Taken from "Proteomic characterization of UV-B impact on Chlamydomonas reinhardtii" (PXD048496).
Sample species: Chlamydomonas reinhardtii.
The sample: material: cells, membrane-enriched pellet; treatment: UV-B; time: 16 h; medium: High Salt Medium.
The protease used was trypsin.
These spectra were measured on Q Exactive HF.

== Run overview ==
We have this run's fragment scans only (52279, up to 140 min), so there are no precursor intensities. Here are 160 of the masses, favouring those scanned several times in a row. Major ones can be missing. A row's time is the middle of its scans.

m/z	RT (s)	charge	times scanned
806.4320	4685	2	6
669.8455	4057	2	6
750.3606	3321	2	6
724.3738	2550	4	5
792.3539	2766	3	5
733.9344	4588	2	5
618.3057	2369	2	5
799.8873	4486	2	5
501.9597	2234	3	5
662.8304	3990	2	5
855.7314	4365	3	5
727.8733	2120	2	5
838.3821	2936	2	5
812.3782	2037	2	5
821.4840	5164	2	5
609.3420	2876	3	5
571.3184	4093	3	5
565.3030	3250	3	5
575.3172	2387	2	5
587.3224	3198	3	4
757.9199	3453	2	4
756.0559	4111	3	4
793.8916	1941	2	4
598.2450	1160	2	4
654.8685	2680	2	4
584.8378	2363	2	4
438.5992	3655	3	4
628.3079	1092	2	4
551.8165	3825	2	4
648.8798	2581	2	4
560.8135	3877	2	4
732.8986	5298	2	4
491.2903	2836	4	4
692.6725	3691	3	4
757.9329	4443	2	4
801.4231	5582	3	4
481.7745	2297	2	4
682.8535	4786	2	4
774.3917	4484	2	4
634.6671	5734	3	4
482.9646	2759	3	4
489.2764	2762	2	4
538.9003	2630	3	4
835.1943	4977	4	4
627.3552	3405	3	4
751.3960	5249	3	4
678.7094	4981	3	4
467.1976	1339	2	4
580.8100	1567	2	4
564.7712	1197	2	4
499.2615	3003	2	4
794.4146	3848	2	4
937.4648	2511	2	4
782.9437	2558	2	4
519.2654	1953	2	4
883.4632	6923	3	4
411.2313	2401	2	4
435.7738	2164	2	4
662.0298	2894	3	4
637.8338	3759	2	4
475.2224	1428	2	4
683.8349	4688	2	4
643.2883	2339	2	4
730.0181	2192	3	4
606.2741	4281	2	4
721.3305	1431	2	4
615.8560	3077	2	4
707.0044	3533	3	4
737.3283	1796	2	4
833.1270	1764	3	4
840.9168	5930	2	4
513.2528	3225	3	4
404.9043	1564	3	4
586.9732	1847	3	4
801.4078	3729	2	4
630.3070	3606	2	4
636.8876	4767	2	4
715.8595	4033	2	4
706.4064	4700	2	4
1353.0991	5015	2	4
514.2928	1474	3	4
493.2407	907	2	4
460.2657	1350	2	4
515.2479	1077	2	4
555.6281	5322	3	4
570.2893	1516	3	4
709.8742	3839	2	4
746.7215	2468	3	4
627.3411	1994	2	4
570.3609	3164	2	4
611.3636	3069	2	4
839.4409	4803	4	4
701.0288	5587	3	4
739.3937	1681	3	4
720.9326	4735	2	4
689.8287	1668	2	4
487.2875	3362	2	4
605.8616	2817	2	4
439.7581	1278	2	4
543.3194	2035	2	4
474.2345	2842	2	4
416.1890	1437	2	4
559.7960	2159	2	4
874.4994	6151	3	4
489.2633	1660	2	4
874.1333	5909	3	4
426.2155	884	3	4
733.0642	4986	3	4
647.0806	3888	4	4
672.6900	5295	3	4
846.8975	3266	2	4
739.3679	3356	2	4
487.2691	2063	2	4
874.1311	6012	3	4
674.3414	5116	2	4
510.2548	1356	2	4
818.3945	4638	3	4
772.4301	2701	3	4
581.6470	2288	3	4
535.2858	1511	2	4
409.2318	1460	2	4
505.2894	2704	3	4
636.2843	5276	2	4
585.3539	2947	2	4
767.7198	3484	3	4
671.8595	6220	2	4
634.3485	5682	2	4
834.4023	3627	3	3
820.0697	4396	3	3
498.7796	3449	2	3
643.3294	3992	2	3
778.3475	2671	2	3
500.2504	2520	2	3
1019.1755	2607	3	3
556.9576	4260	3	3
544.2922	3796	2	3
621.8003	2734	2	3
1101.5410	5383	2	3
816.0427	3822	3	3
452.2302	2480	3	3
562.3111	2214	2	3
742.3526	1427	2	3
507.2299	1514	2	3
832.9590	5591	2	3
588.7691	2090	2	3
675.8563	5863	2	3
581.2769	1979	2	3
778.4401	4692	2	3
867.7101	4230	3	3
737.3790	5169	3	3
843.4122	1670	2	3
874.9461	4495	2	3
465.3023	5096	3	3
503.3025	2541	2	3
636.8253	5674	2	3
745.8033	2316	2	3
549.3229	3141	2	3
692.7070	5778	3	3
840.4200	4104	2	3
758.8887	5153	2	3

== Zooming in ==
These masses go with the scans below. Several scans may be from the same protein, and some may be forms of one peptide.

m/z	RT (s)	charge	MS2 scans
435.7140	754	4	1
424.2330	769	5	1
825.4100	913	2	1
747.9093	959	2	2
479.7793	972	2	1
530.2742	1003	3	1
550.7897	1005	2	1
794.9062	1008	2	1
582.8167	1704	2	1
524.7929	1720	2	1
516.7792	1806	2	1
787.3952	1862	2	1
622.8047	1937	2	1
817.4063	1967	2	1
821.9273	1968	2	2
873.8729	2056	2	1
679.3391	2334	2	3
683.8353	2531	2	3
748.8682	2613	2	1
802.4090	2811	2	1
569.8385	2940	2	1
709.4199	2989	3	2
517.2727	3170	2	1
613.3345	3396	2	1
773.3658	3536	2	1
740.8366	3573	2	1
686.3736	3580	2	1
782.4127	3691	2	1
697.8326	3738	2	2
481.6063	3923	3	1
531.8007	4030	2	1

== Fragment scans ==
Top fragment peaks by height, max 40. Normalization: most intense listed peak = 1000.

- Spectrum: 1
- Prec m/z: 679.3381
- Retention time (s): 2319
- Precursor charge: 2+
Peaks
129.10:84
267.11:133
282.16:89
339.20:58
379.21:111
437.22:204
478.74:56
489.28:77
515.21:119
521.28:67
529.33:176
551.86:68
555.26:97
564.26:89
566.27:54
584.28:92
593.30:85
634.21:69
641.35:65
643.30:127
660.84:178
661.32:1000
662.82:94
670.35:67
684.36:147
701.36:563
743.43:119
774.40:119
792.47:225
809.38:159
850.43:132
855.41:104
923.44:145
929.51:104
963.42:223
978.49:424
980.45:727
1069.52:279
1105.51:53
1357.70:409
Peptide matches:
1. [Formyl]-HTLGFLPSTNDK, probability 85%
Protein: Succinate dehydrogenase [ubiquinone] flavoprotein subunit, mitochondrial (CHLRE_14g619133v5, A8HP06)
Peak assignments: 564.26: y5, 661.32: y6, 774.40: y7, 978.49: y9, 267.11: b2, 437.22: b4, 584.28: b5, 129.10: y1-H2O, 643.30: y6-H2O, 566.27: b5-H2O, 670.35: parent-H2O++, 515.21: int. PSTND

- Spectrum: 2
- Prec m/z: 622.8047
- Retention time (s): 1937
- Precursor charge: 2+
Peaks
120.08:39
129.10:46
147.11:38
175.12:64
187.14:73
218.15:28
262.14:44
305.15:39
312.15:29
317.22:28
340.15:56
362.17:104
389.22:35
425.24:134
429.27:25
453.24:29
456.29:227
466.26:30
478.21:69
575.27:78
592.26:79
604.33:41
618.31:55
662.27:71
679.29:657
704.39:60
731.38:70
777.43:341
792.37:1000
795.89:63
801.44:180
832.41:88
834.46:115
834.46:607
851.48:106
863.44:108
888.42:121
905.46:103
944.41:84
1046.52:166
Peptide matches:
1. [Gln->pyro-Glu]-QDLIISNSEDK, probability 99%
Protein: Coatomer subunit alpha (CHLRE_13g565850v5, A0A2K3CZA0)
Peak assignments: 147.11: y1, 262.14: y2, 478.21: y4, 592.26: y5, 679.29: y6, 792.37: y7, 905.46: y8, 340.15: b3, 453.24: b4, 129.10: y1-H2O, 312.15: a3, 425.24: a4

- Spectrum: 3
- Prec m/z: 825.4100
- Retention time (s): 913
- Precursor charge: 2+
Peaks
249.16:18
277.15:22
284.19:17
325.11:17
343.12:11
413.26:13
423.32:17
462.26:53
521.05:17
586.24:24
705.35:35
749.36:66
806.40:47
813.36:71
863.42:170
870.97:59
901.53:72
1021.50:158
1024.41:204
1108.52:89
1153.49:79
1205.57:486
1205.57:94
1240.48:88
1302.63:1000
Peptide matches:
1. LYAPPSSAGTAGDTSVR, probability 99%
Protein: Pherophorin domain-containing protein (CHLRE_02g142650v5, A0A2K3E425)
Peak assignments: 462.26: y4, 705.35: y7, 806.40: y8, 863.42: y9, 1021.50: y11, 1108.52: y12, 1205.57: y13, 1302.63: y14, 277.15: b2, 249.16: a2

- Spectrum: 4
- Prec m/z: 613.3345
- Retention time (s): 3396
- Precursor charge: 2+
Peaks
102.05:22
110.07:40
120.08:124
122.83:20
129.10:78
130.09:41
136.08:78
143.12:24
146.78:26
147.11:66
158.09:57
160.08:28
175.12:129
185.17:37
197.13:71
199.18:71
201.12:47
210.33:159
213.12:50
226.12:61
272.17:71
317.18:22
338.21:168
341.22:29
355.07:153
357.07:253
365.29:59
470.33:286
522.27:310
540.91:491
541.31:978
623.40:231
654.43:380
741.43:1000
Peptide matches:
1. [Gln->pyro-Glu]-QILM[Oxidation]SLPTAPR, probability 99%
Protein: Uncharacterized protein (CHLRE_16g688050v5, A0A2K3CUK8)
Peak assignments: 175.12: y1, 272.17: y2, 541.31: y5, 741.43: y7, 338.21: b3, 158.09: y1-NH3, 197.13: a2, 201.12: int. SL

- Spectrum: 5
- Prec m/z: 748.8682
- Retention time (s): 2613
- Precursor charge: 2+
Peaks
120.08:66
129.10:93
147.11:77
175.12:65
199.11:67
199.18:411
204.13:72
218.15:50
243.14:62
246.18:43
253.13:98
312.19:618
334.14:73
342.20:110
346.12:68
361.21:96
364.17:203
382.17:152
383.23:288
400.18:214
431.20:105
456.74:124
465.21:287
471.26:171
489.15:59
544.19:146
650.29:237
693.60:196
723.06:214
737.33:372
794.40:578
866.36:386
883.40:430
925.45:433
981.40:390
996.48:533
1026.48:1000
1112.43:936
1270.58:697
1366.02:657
Peptide matches:
1. LIDETMASFQDVK, probability 99%
Protein: Succinate dehydrogenase [ubiquinone] flavoprotein subunit, mitochondrial (CHLRE_14g619133v5, A8HP06)
Peak assignments: 147.11: y1, 246.18: y2, 361.21: y3, 794.40: y7, 925.45: y8, 1026.48: y9, 1270.58: y11, 342.20: b3, 129.10: y1-H2O, 471.26: y4-H2O, 199.18: a2, 346.12: int. DET, 120.08: immonium F

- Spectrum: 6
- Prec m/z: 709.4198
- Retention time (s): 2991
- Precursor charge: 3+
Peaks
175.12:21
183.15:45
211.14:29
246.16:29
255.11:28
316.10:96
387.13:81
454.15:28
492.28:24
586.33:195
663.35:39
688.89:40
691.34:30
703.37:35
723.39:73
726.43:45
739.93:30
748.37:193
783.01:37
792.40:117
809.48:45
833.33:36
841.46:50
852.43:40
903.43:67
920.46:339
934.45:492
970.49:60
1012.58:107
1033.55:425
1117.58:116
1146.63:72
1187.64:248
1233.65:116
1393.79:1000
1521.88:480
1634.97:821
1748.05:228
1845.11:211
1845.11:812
Peptide matches:
1. [Gln->pyro-Glu]-QAVPILKPQRPIVGTGLEAR, probability 90%
Protein: DNA-directed RNA polymerase subunit beta N-terminal section (rpoB1, Q8HTL6)
Peak assignments: 175.12: y1, 246.16: y2, 703.37: y7, 1012.58: y10, 1393.79: y13, 1521.88: y14, 1634.97: y15, 1748.05: y16, 1845.11: y17, 492.28: b5, 688.89: y13-NH3++, 809.48: y15-NH3++, 183.15: int. PI-CO, 211.14: int. PI

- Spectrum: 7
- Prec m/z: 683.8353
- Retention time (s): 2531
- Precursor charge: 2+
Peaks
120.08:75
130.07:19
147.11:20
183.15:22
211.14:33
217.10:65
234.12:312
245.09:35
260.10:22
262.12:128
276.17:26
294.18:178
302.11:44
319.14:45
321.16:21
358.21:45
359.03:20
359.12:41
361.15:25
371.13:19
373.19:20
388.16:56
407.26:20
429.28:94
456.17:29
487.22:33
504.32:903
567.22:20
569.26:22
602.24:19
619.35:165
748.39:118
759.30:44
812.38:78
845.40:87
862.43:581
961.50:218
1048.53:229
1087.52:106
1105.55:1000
Peptide matches:
1. NFGSVNEDPIFK, probability 99%
Protein: Chlorophyll a-b binding protein, chloroplastic (LhcI-3, Q75VY8)
Peak assignments: 147.11: y1, 294.18: y2, 407.26: y3, 504.32: y4, 619.35: y5, 748.39: y6, 862.43: y7, 961.50: y8, 1048.53: y9, 1105.55: y10, 262.12: b2, 319.14: b3, 276.17: y2-H2O, 845.40: y7-NH3, 245.09: b2-NH3, 302.11: b3-NH3, 388.16: b4-H2O, 487.22: b5-H2O, 234.12: a2, 183.15: int. PI-CO, 211.14: int. PI, 358.21: int. PIF, 359.12: int. NED, 456.17: int. NEDP, 120.08: immonium F

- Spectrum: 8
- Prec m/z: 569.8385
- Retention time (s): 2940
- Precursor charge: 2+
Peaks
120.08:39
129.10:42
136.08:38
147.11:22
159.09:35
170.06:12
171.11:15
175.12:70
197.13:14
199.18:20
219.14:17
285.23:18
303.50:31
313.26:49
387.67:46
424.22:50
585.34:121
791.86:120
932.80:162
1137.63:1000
Peptide matches: unassigned

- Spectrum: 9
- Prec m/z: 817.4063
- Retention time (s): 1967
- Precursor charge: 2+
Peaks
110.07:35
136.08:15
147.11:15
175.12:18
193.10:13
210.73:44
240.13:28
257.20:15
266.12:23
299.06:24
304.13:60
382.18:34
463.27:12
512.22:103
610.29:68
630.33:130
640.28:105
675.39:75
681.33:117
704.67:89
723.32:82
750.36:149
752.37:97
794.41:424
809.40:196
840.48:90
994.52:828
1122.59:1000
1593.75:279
Peptide matches:
1. [Formyl]-FQAHQTVLATGGYGR, probability 85%
Protein: Succinate dehydrogenase [ubiquinone] flavoprotein subunit, mitochondrial (CHLRE_14g619133v5, A8HP06)
Peak assignments: 175.12: y1, 610.29: y6, 681.33: y7, 794.41: y8, 994.52: y10, 1122.59: y11, 630.33: y12++, 304.13: b2, 512.22: b4, 640.28: b5, 723.32: b6-H2O, 266.12: int. HQ, 110.07: immonium H, 136.08: immonium Y

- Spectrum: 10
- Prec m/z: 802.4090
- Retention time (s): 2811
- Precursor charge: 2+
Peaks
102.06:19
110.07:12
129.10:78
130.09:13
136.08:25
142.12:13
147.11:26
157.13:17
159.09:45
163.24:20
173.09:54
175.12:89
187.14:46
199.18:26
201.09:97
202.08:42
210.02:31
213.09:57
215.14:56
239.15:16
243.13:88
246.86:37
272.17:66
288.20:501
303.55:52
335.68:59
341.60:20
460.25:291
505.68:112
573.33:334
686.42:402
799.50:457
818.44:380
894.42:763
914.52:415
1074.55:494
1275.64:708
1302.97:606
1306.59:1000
Peptide matches:
1. ITNSNC[Carbamidomethyl]DLLIGDIR, probability 99%
Protein: Uncharacterized protein (CHLRE_14g612800v5, A0A2K3CXC8)
Peak assignments: 175.12: y1, 288.20: y2, 460.25: y4, 573.33: y5, 686.42: y6, 799.50: y7, 914.52: y8, 1074.55: y9, 1275.64: y11, 215.14: b2, 187.14: a2, 202.08: int. NS

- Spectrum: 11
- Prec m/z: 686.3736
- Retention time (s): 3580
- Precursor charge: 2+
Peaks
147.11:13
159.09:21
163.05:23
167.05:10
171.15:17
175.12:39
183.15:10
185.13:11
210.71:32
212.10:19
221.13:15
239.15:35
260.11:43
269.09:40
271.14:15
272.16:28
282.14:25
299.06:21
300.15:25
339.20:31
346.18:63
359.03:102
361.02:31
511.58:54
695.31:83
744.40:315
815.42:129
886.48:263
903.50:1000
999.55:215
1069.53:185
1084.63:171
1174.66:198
Peptide matches:
1. MGAIIAAGILDGGGR, probability 99%
Protein: 26S proteasome non-ATPase regulatory subunit 1 homolog (CHLRE_17g727950v5, A0A2K3CQS9)
Peak assignments: 175.12: y1, 346.18: y4, 744.40: y8, 886.48: y10, 260.11: b3

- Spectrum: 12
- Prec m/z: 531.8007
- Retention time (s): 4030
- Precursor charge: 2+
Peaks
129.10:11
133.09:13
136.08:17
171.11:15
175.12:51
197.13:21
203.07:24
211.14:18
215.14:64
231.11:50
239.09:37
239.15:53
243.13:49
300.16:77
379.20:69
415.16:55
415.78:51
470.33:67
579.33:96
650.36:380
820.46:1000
Peptide matches:
1. LEGIASLFGR, probability 99%
Protein: Uncharacterized protein (CHLRE_03g207000v5, A8IX68)
Peak assignments: 175.12: y1, 379.20: y3, 579.33: y5, 650.36: y6, 820.46: y8, 243.13: b2, 300.16: b3, 215.14: a2, 171.11: int. GI

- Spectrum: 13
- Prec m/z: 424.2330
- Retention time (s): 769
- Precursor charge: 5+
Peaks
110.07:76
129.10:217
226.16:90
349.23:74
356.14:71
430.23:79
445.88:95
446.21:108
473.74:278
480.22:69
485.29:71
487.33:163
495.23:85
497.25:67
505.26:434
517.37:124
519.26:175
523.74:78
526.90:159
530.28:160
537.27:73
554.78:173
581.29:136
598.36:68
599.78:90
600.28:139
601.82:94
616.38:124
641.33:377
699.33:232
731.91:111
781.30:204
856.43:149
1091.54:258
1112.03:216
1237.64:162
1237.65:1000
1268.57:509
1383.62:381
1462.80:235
Peptide matches:
1. NQAEIVPKPEEIKGSNHVK, probability 60%
Protein: 40S ribosomal protein S8 (CHLRE_06g272800v5, A8HVQ1), if the peptide is right
Peak assignments: 641.33: y6, 1237.65: y11, 1462.80: y13, 731.91: y13++, 129.10: y1-H2O, 356.14: int. PEE, 581.29: int. PKPEE, 110.07: immonium H

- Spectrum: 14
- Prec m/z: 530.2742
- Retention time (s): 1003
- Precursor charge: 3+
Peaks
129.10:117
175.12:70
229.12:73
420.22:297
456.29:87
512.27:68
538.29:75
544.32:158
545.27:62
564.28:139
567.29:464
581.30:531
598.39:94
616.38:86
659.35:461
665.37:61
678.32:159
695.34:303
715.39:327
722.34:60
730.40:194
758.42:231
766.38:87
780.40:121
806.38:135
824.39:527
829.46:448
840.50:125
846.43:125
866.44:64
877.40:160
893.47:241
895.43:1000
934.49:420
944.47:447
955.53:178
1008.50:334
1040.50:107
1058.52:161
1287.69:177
Peptide matches:
1. KLDSHLAEQFSTGR, probability 99%
Protein: 40S ribosomal protein S8 (CHLRE_06g272800v5, A8HVQ1)
Peak assignments: 175.12: y1, 420.22: y4, 567.29: y5, 695.34: y6, 824.39: y7, 895.43: y8, 1008.50: y9, 581.30: b5, 678.32: y6-NH3, 806.38: y7-H2O, 722.34: y13-NH3++, 564.28: b5-NH3, 229.12: int. LD

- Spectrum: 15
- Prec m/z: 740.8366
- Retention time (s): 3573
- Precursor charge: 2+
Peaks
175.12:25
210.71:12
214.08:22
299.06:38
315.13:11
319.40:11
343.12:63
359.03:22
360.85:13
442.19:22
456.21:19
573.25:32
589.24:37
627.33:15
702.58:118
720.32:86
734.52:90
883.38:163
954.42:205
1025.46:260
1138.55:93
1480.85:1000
Peptide matches:
1. [Formyl]-NAELAAYFTHC[Carbamidomethyl]R, probability 85%
Protein: Coatomer subunit alpha (CHLRE_13g565850v5, A0A2K3CZA0)
Peak assignments: 175.12: y1, 573.25: y4, 720.32: y5, 883.38: y6, 442.19: y6++, 954.42: y7, 1025.46: y8, 1138.55: y9, 214.08: b2, 343.12: b3, 456.21: b4, 315.13: a3

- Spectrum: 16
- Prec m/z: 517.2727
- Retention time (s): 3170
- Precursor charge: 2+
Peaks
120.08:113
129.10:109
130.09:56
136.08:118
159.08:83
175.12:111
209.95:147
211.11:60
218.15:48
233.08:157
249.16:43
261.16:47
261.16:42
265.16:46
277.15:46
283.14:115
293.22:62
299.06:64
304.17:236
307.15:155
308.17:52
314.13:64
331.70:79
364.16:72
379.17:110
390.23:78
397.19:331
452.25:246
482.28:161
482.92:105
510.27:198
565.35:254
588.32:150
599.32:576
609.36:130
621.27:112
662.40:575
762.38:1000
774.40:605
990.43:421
Peptide matches:
1. TGLYFFSAK, probability 99%
Protein: DNA-directed RNA polymerase subunit beta N-terminal section (rpoB1, Q8HTL6)
Peak assignments: 218.15: y2, 452.25: y4, 599.32: y5, 762.38: y6, 159.08: b2, 129.10: y1-H2O, 130.09: y1-NH3, 120.08: immonium F, 136.08: immonium Y

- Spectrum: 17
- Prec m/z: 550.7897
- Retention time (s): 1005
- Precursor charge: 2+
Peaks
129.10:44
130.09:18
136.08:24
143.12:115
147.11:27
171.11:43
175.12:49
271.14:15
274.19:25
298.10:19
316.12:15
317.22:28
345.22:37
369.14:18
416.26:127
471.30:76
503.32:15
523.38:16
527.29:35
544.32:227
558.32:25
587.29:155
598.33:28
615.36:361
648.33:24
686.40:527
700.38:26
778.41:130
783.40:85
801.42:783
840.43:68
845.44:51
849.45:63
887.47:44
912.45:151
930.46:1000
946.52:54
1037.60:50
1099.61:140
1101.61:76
Peptide matches:
1. GIEDAAQAAVR, probability 99%
Protein: Major facilitator superfamily (MFS) profile domain-containing protein (CHLRE_16g688850v5, A0A2K3CU49)
Peak assignments: 175.12: y1, 274.19: y2, 345.22: y3, 416.26: y4, 544.32: y5, 615.36: y6, 686.40: y7, 801.42: y8, 930.46: y9, 171.11: b2, 527.29: y5-NH3, 598.33: y6-NH3, 912.45: y9-H2O, 143.12: a2, 271.14: int. AAQ, 298.10: int. EDA-H2O, 316.12: int. EDA

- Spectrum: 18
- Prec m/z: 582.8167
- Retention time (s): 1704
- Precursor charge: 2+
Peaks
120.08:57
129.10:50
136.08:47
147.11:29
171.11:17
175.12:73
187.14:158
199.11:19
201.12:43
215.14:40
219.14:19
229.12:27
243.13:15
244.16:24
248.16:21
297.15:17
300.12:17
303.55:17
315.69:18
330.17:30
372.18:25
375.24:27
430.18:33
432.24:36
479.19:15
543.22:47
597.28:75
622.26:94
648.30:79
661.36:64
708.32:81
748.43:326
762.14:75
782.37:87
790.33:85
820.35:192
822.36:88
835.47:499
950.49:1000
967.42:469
Peptide matches:
1. TLDSPLYVTR, probability 99%
Protein: Coatomer subunit alpha (CHLRE_13g565850v5, A0A2K3CZA0)
Peak assignments: 175.12: y1, 375.24: y3, 748.43: y6, 835.47: y7, 950.49: y8, 215.14: b2, 330.17: b3, 187.14: a2, 201.12: int. VT, 229.12: int. LD, 300.12: int. DSP, 136.08: immonium Y

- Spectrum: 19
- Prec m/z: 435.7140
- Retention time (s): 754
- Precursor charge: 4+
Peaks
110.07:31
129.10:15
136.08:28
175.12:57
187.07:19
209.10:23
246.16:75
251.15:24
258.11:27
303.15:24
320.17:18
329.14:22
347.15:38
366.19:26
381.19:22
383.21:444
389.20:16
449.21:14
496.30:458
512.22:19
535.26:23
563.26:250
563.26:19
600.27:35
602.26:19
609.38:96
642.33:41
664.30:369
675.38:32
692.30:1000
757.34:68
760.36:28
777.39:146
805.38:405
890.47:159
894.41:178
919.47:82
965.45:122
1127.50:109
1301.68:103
Peptide matches:
1. VAGEALAYAHDTQHEK, probability 90%
Protein: 26S proteasome non-ATPase regulatory subunit 1 homolog (CHLRE_17g727950v5, A0A2K3CQS9)
Peak assignments: 642.33: y5, 757.34: y6, 894.41: y7, 965.45: y8, 600.27: y10++, 129.10: y1-H2O, 110.07: immonium H, 136.08: immonium Y
Probable second peptide in the scan: YRENELLHAR (3+), giving 175.12: y1, 246.16: y2, 320.17: b2, 383.21: y3, 496.30: y4, 563.26: b4, 609.38: y5, 692.30: b5, 805.38: b6

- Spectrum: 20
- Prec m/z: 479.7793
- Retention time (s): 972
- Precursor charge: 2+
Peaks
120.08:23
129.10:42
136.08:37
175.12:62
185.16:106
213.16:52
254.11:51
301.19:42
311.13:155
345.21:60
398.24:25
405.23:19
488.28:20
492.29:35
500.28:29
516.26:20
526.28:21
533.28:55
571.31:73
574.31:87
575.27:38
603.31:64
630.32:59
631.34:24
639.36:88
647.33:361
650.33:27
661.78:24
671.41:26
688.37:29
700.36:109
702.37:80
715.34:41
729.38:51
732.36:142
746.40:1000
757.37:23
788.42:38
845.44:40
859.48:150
Peptide matches:
1. VIVNQMVR, probability 99%
Protein: DNA-directed RNA polymerase subunit beta N-terminal section (rpoB1, Q8HTL6)
Peak assignments: 175.12: y1, 405.23: y3, 533.28: y4, 647.33: y5, 746.40: y6, 859.48: y7, 213.16: b2, 516.26: y4-NH3, 729.38: y6-NH3, 185.16: a2
Probable second peptide in the scan: LLHGAFPAASQPTK (3+), giving 345.21: y3, 492.29: b5, 631.34: y6, 639.36: b6, 702.37: y7

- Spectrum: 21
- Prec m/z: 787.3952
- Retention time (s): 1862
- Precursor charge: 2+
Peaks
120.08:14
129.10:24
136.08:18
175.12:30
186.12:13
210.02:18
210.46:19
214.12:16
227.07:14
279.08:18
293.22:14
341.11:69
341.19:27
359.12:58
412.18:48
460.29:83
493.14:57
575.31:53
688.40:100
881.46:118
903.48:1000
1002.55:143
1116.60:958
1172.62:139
Peptide matches:
1. EDNVNVSQIDLTAR, probability 99%
Protein: DNA-directed RNA polymerase subunit beta N-terminal section (rpoB1, Q8HTL6)
Peak assignments: 175.12: y1, 460.29: y4, 575.31: y5, 688.40: y6, 903.48: y8, 1002.55: y9, 1116.60: y10, 359.12: b3, 227.07: b2-H2O, 341.11: b3-H2O, 186.12: int. NV-CO, 214.12: int. NV

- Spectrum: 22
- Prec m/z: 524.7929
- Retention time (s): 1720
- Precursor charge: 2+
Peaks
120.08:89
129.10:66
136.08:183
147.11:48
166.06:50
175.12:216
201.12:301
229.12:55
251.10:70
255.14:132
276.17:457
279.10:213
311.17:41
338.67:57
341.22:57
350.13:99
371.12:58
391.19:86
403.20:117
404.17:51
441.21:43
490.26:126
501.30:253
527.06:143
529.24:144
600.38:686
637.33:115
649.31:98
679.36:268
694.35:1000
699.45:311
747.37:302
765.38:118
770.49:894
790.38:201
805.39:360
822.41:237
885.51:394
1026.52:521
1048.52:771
Peptide matches:
1. YDAVVNIVR, probability 99%
Protein: Coatomer subunit alpha (CHLRE_13g565850v5, A0A2K3CZA0)
Peak assignments: 175.12: y1, 600.38: y5, 699.45: y6, 770.49: y7, 885.51: y8, 279.10: b2, 350.13: b3, 251.10: a2, 136.08: immonium Y

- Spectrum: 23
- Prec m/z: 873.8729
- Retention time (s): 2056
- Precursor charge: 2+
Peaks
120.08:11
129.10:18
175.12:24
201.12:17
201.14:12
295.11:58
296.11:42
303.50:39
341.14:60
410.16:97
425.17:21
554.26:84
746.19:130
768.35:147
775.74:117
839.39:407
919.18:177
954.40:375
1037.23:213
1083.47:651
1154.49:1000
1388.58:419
Peptide matches:
1. ETQSFAEDAVDEYSR, probability 99%
Protein: Uncharacterized protein (CHLRE_12g497850v5, A8JGL0)
Peak assignments: 175.12: y1, 554.26: y4, 768.35: y6, 839.39: y7, 954.40: y8, 1083.47: y9, 1154.49: y10, 1388.58: y12, 341.14: b3-H2O, 120.08: immonium F

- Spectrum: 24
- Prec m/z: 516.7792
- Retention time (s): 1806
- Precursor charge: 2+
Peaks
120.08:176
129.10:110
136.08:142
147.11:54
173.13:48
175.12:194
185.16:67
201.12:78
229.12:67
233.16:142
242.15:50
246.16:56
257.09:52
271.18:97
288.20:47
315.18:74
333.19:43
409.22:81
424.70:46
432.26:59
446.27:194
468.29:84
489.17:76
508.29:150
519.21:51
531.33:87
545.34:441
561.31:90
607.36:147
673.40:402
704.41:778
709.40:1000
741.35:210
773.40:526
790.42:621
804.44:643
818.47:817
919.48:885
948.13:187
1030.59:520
Peptide matches:
1. IDMQVLSAR, probability 99%
Protein: YbaK/aminoacyl-tRNA synthetase-associated domain-containing protein (CHLRE_10g425950v5, A0A2K3D9I0)
Peak assignments: 175.12: y1, 246.16: y2, 333.19: y3, 446.27: y4, 545.34: y5, 673.40: y6, 804.44: y7, 919.48: y8, 229.12: b2, 315.18: y3-H2O, 201.12: a2

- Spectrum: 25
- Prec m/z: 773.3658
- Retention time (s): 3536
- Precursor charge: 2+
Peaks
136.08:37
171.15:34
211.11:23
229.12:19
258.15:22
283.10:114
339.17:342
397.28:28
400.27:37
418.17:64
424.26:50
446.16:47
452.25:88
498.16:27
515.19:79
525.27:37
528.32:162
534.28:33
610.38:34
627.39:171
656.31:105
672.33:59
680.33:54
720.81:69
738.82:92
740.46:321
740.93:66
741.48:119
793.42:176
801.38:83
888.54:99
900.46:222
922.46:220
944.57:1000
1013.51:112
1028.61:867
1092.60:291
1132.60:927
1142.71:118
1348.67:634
Peptide matches:
1. [Gln->pyro-Glu]-QGNYSIVEFSYQK, probability 90%
Protein: Coatomer subunit alpha (CHLRE_13g565850v5, A0A2K3CZA0)
Peak assignments: 525.27: y4, 672.33: y5, 801.38: y6, 900.46: y7, 283.10: b3, 446.16: b4, 258.15: y2-NH3, 680.33: y11-H2O++, 515.19: b5-H2O, 418.17: a4, 136.08: immonium Y
Probable second peptide in the scan: VVSEPLELTQEFR (2+), giving 793.42: y6, 922.46: y7, 1132.60: y9, 1348.67: y11

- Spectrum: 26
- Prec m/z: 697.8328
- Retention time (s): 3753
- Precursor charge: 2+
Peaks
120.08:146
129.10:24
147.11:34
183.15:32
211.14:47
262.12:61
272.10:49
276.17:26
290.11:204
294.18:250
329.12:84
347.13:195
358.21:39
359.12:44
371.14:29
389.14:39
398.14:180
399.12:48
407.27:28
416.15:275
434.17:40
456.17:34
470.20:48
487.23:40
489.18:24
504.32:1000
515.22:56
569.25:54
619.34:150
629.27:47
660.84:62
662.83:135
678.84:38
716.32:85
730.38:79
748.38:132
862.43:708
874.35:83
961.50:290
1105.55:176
Relative to scan 7, this peptide measures about 28.00 Da heavier. Recurring here: scan 7's y2, y3, y4, y5, y6, y7, y8 and y10. Moved by the same mass: that scan's b2 to 290.11, b3 to 347.13.
Peptide matches:
1. [Formyl]-NFGSVNEDPIFK, probability 90%
Protein: Chlorophyll a-b binding protein, chloroplastic (LhcI-3, Q75VY8)
Peak assignments: 147.11: y1, 294.18: y2, 407.27: y3, 504.32: y4, 619.34: y5, 748.38: y6, 862.43: y7, 961.50: y8, 1105.55: y10, 290.11: b2, 347.13: b3, 434.17: b4, 129.10: y1-H2O, 276.17: y2-H2O, 730.38: y6-H2O, 272.10: b2-H2O, 329.12: b3-H2O, 416.15: b4-H2O, 515.22: b5-H2O, 629.27: b6-H2O, 262.12: a2, 183.15: int. PI-CO, 211.14: int. PI, 358.21: int. PIF, 359.12: int. NED, 456.17: int. NEDP, 120.08: immonium F

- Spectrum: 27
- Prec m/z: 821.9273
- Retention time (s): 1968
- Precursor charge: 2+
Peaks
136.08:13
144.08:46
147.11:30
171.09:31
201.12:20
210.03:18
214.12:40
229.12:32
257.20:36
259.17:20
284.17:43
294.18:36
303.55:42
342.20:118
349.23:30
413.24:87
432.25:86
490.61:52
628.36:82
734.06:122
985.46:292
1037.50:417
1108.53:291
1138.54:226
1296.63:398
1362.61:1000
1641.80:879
Peptide matches:
1. [Formyl]-TVLAAC[Carbamidomethyl]EKNPVDAVK, probability 35%
Protein: Coatomer subunit alpha (CHLRE_13g565850v5, A0A2K3CZA0), if the peptide is right
Peak assignments: 147.11: y1, 432.25: y4, 628.36: y6, 229.12: b2, 342.20: b3, 413.24: b4, 201.12: a2

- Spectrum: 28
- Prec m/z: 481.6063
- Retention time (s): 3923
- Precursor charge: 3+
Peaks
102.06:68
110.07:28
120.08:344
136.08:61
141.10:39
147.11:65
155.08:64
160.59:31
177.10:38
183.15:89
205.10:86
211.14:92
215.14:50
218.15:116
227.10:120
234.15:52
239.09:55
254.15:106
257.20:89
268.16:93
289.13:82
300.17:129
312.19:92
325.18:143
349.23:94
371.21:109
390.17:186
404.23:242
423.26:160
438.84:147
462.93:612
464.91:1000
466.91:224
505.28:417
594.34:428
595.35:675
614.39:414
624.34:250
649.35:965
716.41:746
Peptide matches:
1. LWAPGVVAPEYLK, probability 99%
Protein: Chlorophyll a-b binding protein, chloroplastic (LhcI-3, Q75VY8)
Peak assignments: 147.11: y1, 423.26: y3, 649.35: y5, 325.18: y5++, 300.17: b2, 371.21: b3, 624.34: b6, 254.15: int. PGV, 268.16: int. VAP, 390.17: int. PEY, 102.06: immonium E, 136.08: immonium Y

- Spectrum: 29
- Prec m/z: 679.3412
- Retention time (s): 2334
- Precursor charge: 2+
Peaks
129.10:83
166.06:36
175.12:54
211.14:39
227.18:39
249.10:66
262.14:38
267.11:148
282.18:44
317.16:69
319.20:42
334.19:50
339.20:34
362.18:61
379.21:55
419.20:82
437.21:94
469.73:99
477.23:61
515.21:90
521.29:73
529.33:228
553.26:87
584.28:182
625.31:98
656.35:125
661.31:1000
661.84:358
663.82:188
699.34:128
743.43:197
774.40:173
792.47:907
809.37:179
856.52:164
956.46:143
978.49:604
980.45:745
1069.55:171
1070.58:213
The same precursor as scan 1 and at about the same time. Shared peaks include scan 1's b2, b4, b5, y6, y7 and y9.
Peptide matches:
1. [Formyl]-HTLGFLPSTNDK, probability 90%
Protein: Succinate dehydrogenase [ubiquinone] flavoprotein subunit, mitochondrial (CHLRE_14g619133v5, A8HP06)
Peak assignments: 262.14: y2, 477.23: y4, 661.31: y6, 774.40: y7, 978.49: y9, 166.06: b1, 267.11: b2, 437.21: b4, 584.28: b5, 129.10: y1-H2O, 249.10: b2-H2O, 362.18: b3-H2O, 419.20: b4-H2O, 515.21: int. PSTND

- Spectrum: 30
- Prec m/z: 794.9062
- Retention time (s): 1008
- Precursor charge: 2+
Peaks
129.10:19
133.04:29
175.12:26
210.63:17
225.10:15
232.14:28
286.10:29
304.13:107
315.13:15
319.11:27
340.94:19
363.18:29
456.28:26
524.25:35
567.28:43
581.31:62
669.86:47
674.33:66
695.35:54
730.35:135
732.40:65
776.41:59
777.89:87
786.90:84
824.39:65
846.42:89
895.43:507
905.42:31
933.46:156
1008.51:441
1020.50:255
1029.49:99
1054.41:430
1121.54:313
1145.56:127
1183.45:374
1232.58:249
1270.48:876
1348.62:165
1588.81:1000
Same neutral mass as scan 14, at another charge and at about the same time. Shared peaks include that scan's b5, y1, y5, y6, y7, y8 and y9.
Peptide matches:
1. KLDSHLAEQFSTGR, probability 99%
Protein: 40S ribosomal protein S8 (CHLRE_06g272800v5, A8HVQ1)
Peak assignments: 175.12: y1, 232.14: y2, 567.28: y5, 695.35: y6, 824.39: y7, 895.43: y8, 1008.51: y9, 1145.56: y10, 1232.58: y11, 674.33: y12++, 581.31: b5, 1588.81: parent

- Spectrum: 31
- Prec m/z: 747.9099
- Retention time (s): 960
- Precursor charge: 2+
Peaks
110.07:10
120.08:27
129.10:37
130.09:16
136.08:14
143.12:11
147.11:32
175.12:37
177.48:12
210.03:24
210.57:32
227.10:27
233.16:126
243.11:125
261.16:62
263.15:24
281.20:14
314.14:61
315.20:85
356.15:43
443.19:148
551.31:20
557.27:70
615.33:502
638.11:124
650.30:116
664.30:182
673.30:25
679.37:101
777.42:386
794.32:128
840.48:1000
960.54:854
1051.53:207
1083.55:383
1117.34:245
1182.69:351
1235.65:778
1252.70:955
Peptide matches:
1. NQAEIVPKPEEIK, probability 99%
Protein: 40S ribosomal protein S8 (CHLRE_06g272800v5, A8HVQ1)
Peak assignments: 147.11: y1, 615.33: y5, 840.48: y7, 1252.70: y11, 243.11: b2, 314.14: b3, 443.19: b4, 1235.65: b11, 129.10: y1-H2O, 130.09: y1-NH3, 227.10: int. PE, 356.15: int. PEE

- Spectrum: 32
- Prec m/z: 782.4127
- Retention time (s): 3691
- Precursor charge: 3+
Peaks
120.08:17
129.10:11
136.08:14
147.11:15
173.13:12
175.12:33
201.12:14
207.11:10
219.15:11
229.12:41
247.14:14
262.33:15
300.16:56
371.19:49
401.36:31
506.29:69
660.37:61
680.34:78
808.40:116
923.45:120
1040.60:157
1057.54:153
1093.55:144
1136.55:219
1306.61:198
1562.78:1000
Peptide matches: unidentified

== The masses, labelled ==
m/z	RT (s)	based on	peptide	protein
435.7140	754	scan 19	VAGEALAYAHDTQHEK	26S proteasome non-ATPase regulatory subunit 1 homolog (A0A2K3CQS9)
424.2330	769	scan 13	NQAEIVPKPEEIKGSNHVK (uncertain)	40S ribosomal protein S8 (A8HVQ1), if the peptide is right
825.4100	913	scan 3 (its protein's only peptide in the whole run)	LYAPPSSAGTAGDTSVR	Pherophorin domain-containing protein (A0A2K3E425) (rests on one peptide)
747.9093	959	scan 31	NQAEIVPKPEEIK	40S ribosomal protein S8 (A8HVQ1)
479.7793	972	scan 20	VIVNQMVR	rpoB1
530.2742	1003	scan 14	KLDSHLAEQFSTGR	40S ribosomal protein S8 (A8HVQ1)
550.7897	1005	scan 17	GIEDAAQAAVR	Major facilitator superfamily (MFS) profile domain-containing protein (A0A2K3CU49)
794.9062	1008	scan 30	KLDSHLAEQFSTGR	40S ribosomal protein S8 (A8HVQ1)
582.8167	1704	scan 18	TLDSPLYVTR	Coatomer subunit alpha (A0A2K3CZA0)
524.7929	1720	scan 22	YDAVVNIVR	Coatomer subunit alpha (A0A2K3CZA0)
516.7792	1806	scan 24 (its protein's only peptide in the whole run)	IDMQVLSAR	YbaK/aminoacyl-tRNA synthetase-associated domain-containing protein (A0A2K3D9I0) (rests on one peptide)
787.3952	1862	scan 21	EDNVNVSQIDLTAR	rpoB1
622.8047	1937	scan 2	[Gln->pyro-Glu]-QDLIISNSEDK	Coatomer subunit alpha (A0A2K3CZA0)
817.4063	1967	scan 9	[Formyl]-FQAHQTVLATGGYGR	Succinate dehydrogenase [ubiquinone] flavoprotein subunit, mitochondrial (A8HP06)
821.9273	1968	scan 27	[Formyl]-TVLAAC[Carbamidomethyl]EKNPVDAVK (only a guess)	Coatomer subunit alpha (A0A2K3CZA0), if the peptide is right
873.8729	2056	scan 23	ETQSFAEDAVDEYSR	Uncharacterized protein (A8JGL0)
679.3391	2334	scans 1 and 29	[Formyl]-HTLGFLPSTNDK	Succinate dehydrogenase [ubiquinone] flavoprotein subunit, mitochondrial (A8HP06)
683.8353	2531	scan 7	NFGSVNEDPIFK	LhcI-3
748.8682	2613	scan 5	LIDETMASFQDVK	Succinate dehydrogenase [ubiquinone] flavoprotein subunit, mitochondrial (A8HP06)
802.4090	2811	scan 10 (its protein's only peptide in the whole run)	ITNSNC[Carbamidomethyl]DLLIGDIR	Uncharacterized protein (A0A2K3CXC8) (rests on one peptide)
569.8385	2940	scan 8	unknown	-
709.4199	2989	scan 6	[Gln->pyro-Glu]-QAVPILKPQRPIVGTGLEAR	rpoB1
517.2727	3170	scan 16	TGLYFFSAK	rpoB1
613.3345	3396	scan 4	[Gln->pyro-Glu]-QILM[Oxidation]SLPTAPR	Uncharacterized protein (A0A2K3CUK8)
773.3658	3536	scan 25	[Gln->pyro-Glu]-QGNYSIVEFSYQK	Coatomer subunit alpha (A0A2K3CZA0)
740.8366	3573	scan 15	[Formyl]-NAELAAYFTHC[Carbamidomethyl]R	Coatomer subunit alpha (A0A2K3CZA0)
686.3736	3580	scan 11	MGAIIAAGILDGGGR	26S proteasome non-ATPase regulatory subunit 1 homolog (A0A2K3CQS9)
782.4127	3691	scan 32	unknown	-
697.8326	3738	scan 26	[Formyl]-NFGSVNEDPIFK	LhcI-3
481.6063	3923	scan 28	LWAPGVVAPEYLK	LhcI-3
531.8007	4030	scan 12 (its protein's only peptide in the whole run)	LEGIASLFGR	Uncharacterized protein (A8IX68) (rests on one peptide)

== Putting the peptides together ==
- Scans 1, 5, 9 and 29: 3 peptides of Succinate dehydrogenase [ubiquinone] flavoprotein subunit, mitochondrial (CHLRE_14g619133v5, A8HP06). These scans cover residues 235-249, 527-539 and 597-608 of its 635 residues.
- Scans 2, 15, 18, 22 and 25: 5 peptides of Coatomer subunit alpha (CHLRE_13g565850v5, A0A2K3CZA0). These scans cover residues 261-271, 566-575, 611-619, 687-699 and 1104-1115 of its 1245 residues. Scan 27 may belong here too.
- Scans 6, 16, 20 and 21: 4 peptides of DNA-directed RNA polymerase subunit beta N-terminal section (rpoB1, Q8HTL6). These scans cover residues 58-71, 233-240, 685-693 and 772-791 of its 822 residues.
- Scans 7, 26 and 28: 2 peptides of Chlorophyll a-b binding protein, chloroplastic (LhcI-3, Q75VY8). These scans cover residues 34-46 and 142-153 of its 257 residues.
- Scans 11 and 19: 2 peptides of 26S proteasome non-ATPase regulatory subunit 1 homolog (CHLRE_17g727950v5, A0A2K3CQS9). These scans cover residues 544-559 and 741-755 of its 1034 residues.
- Scans 14, 30 and 31: 2 peptides of 40S ribosomal protein S8 (CHLRE_06g272800v5, A8HVQ1). These scans cover residues 126-138 and 155-168 of its 208 residues. Scan 13 may belong here too.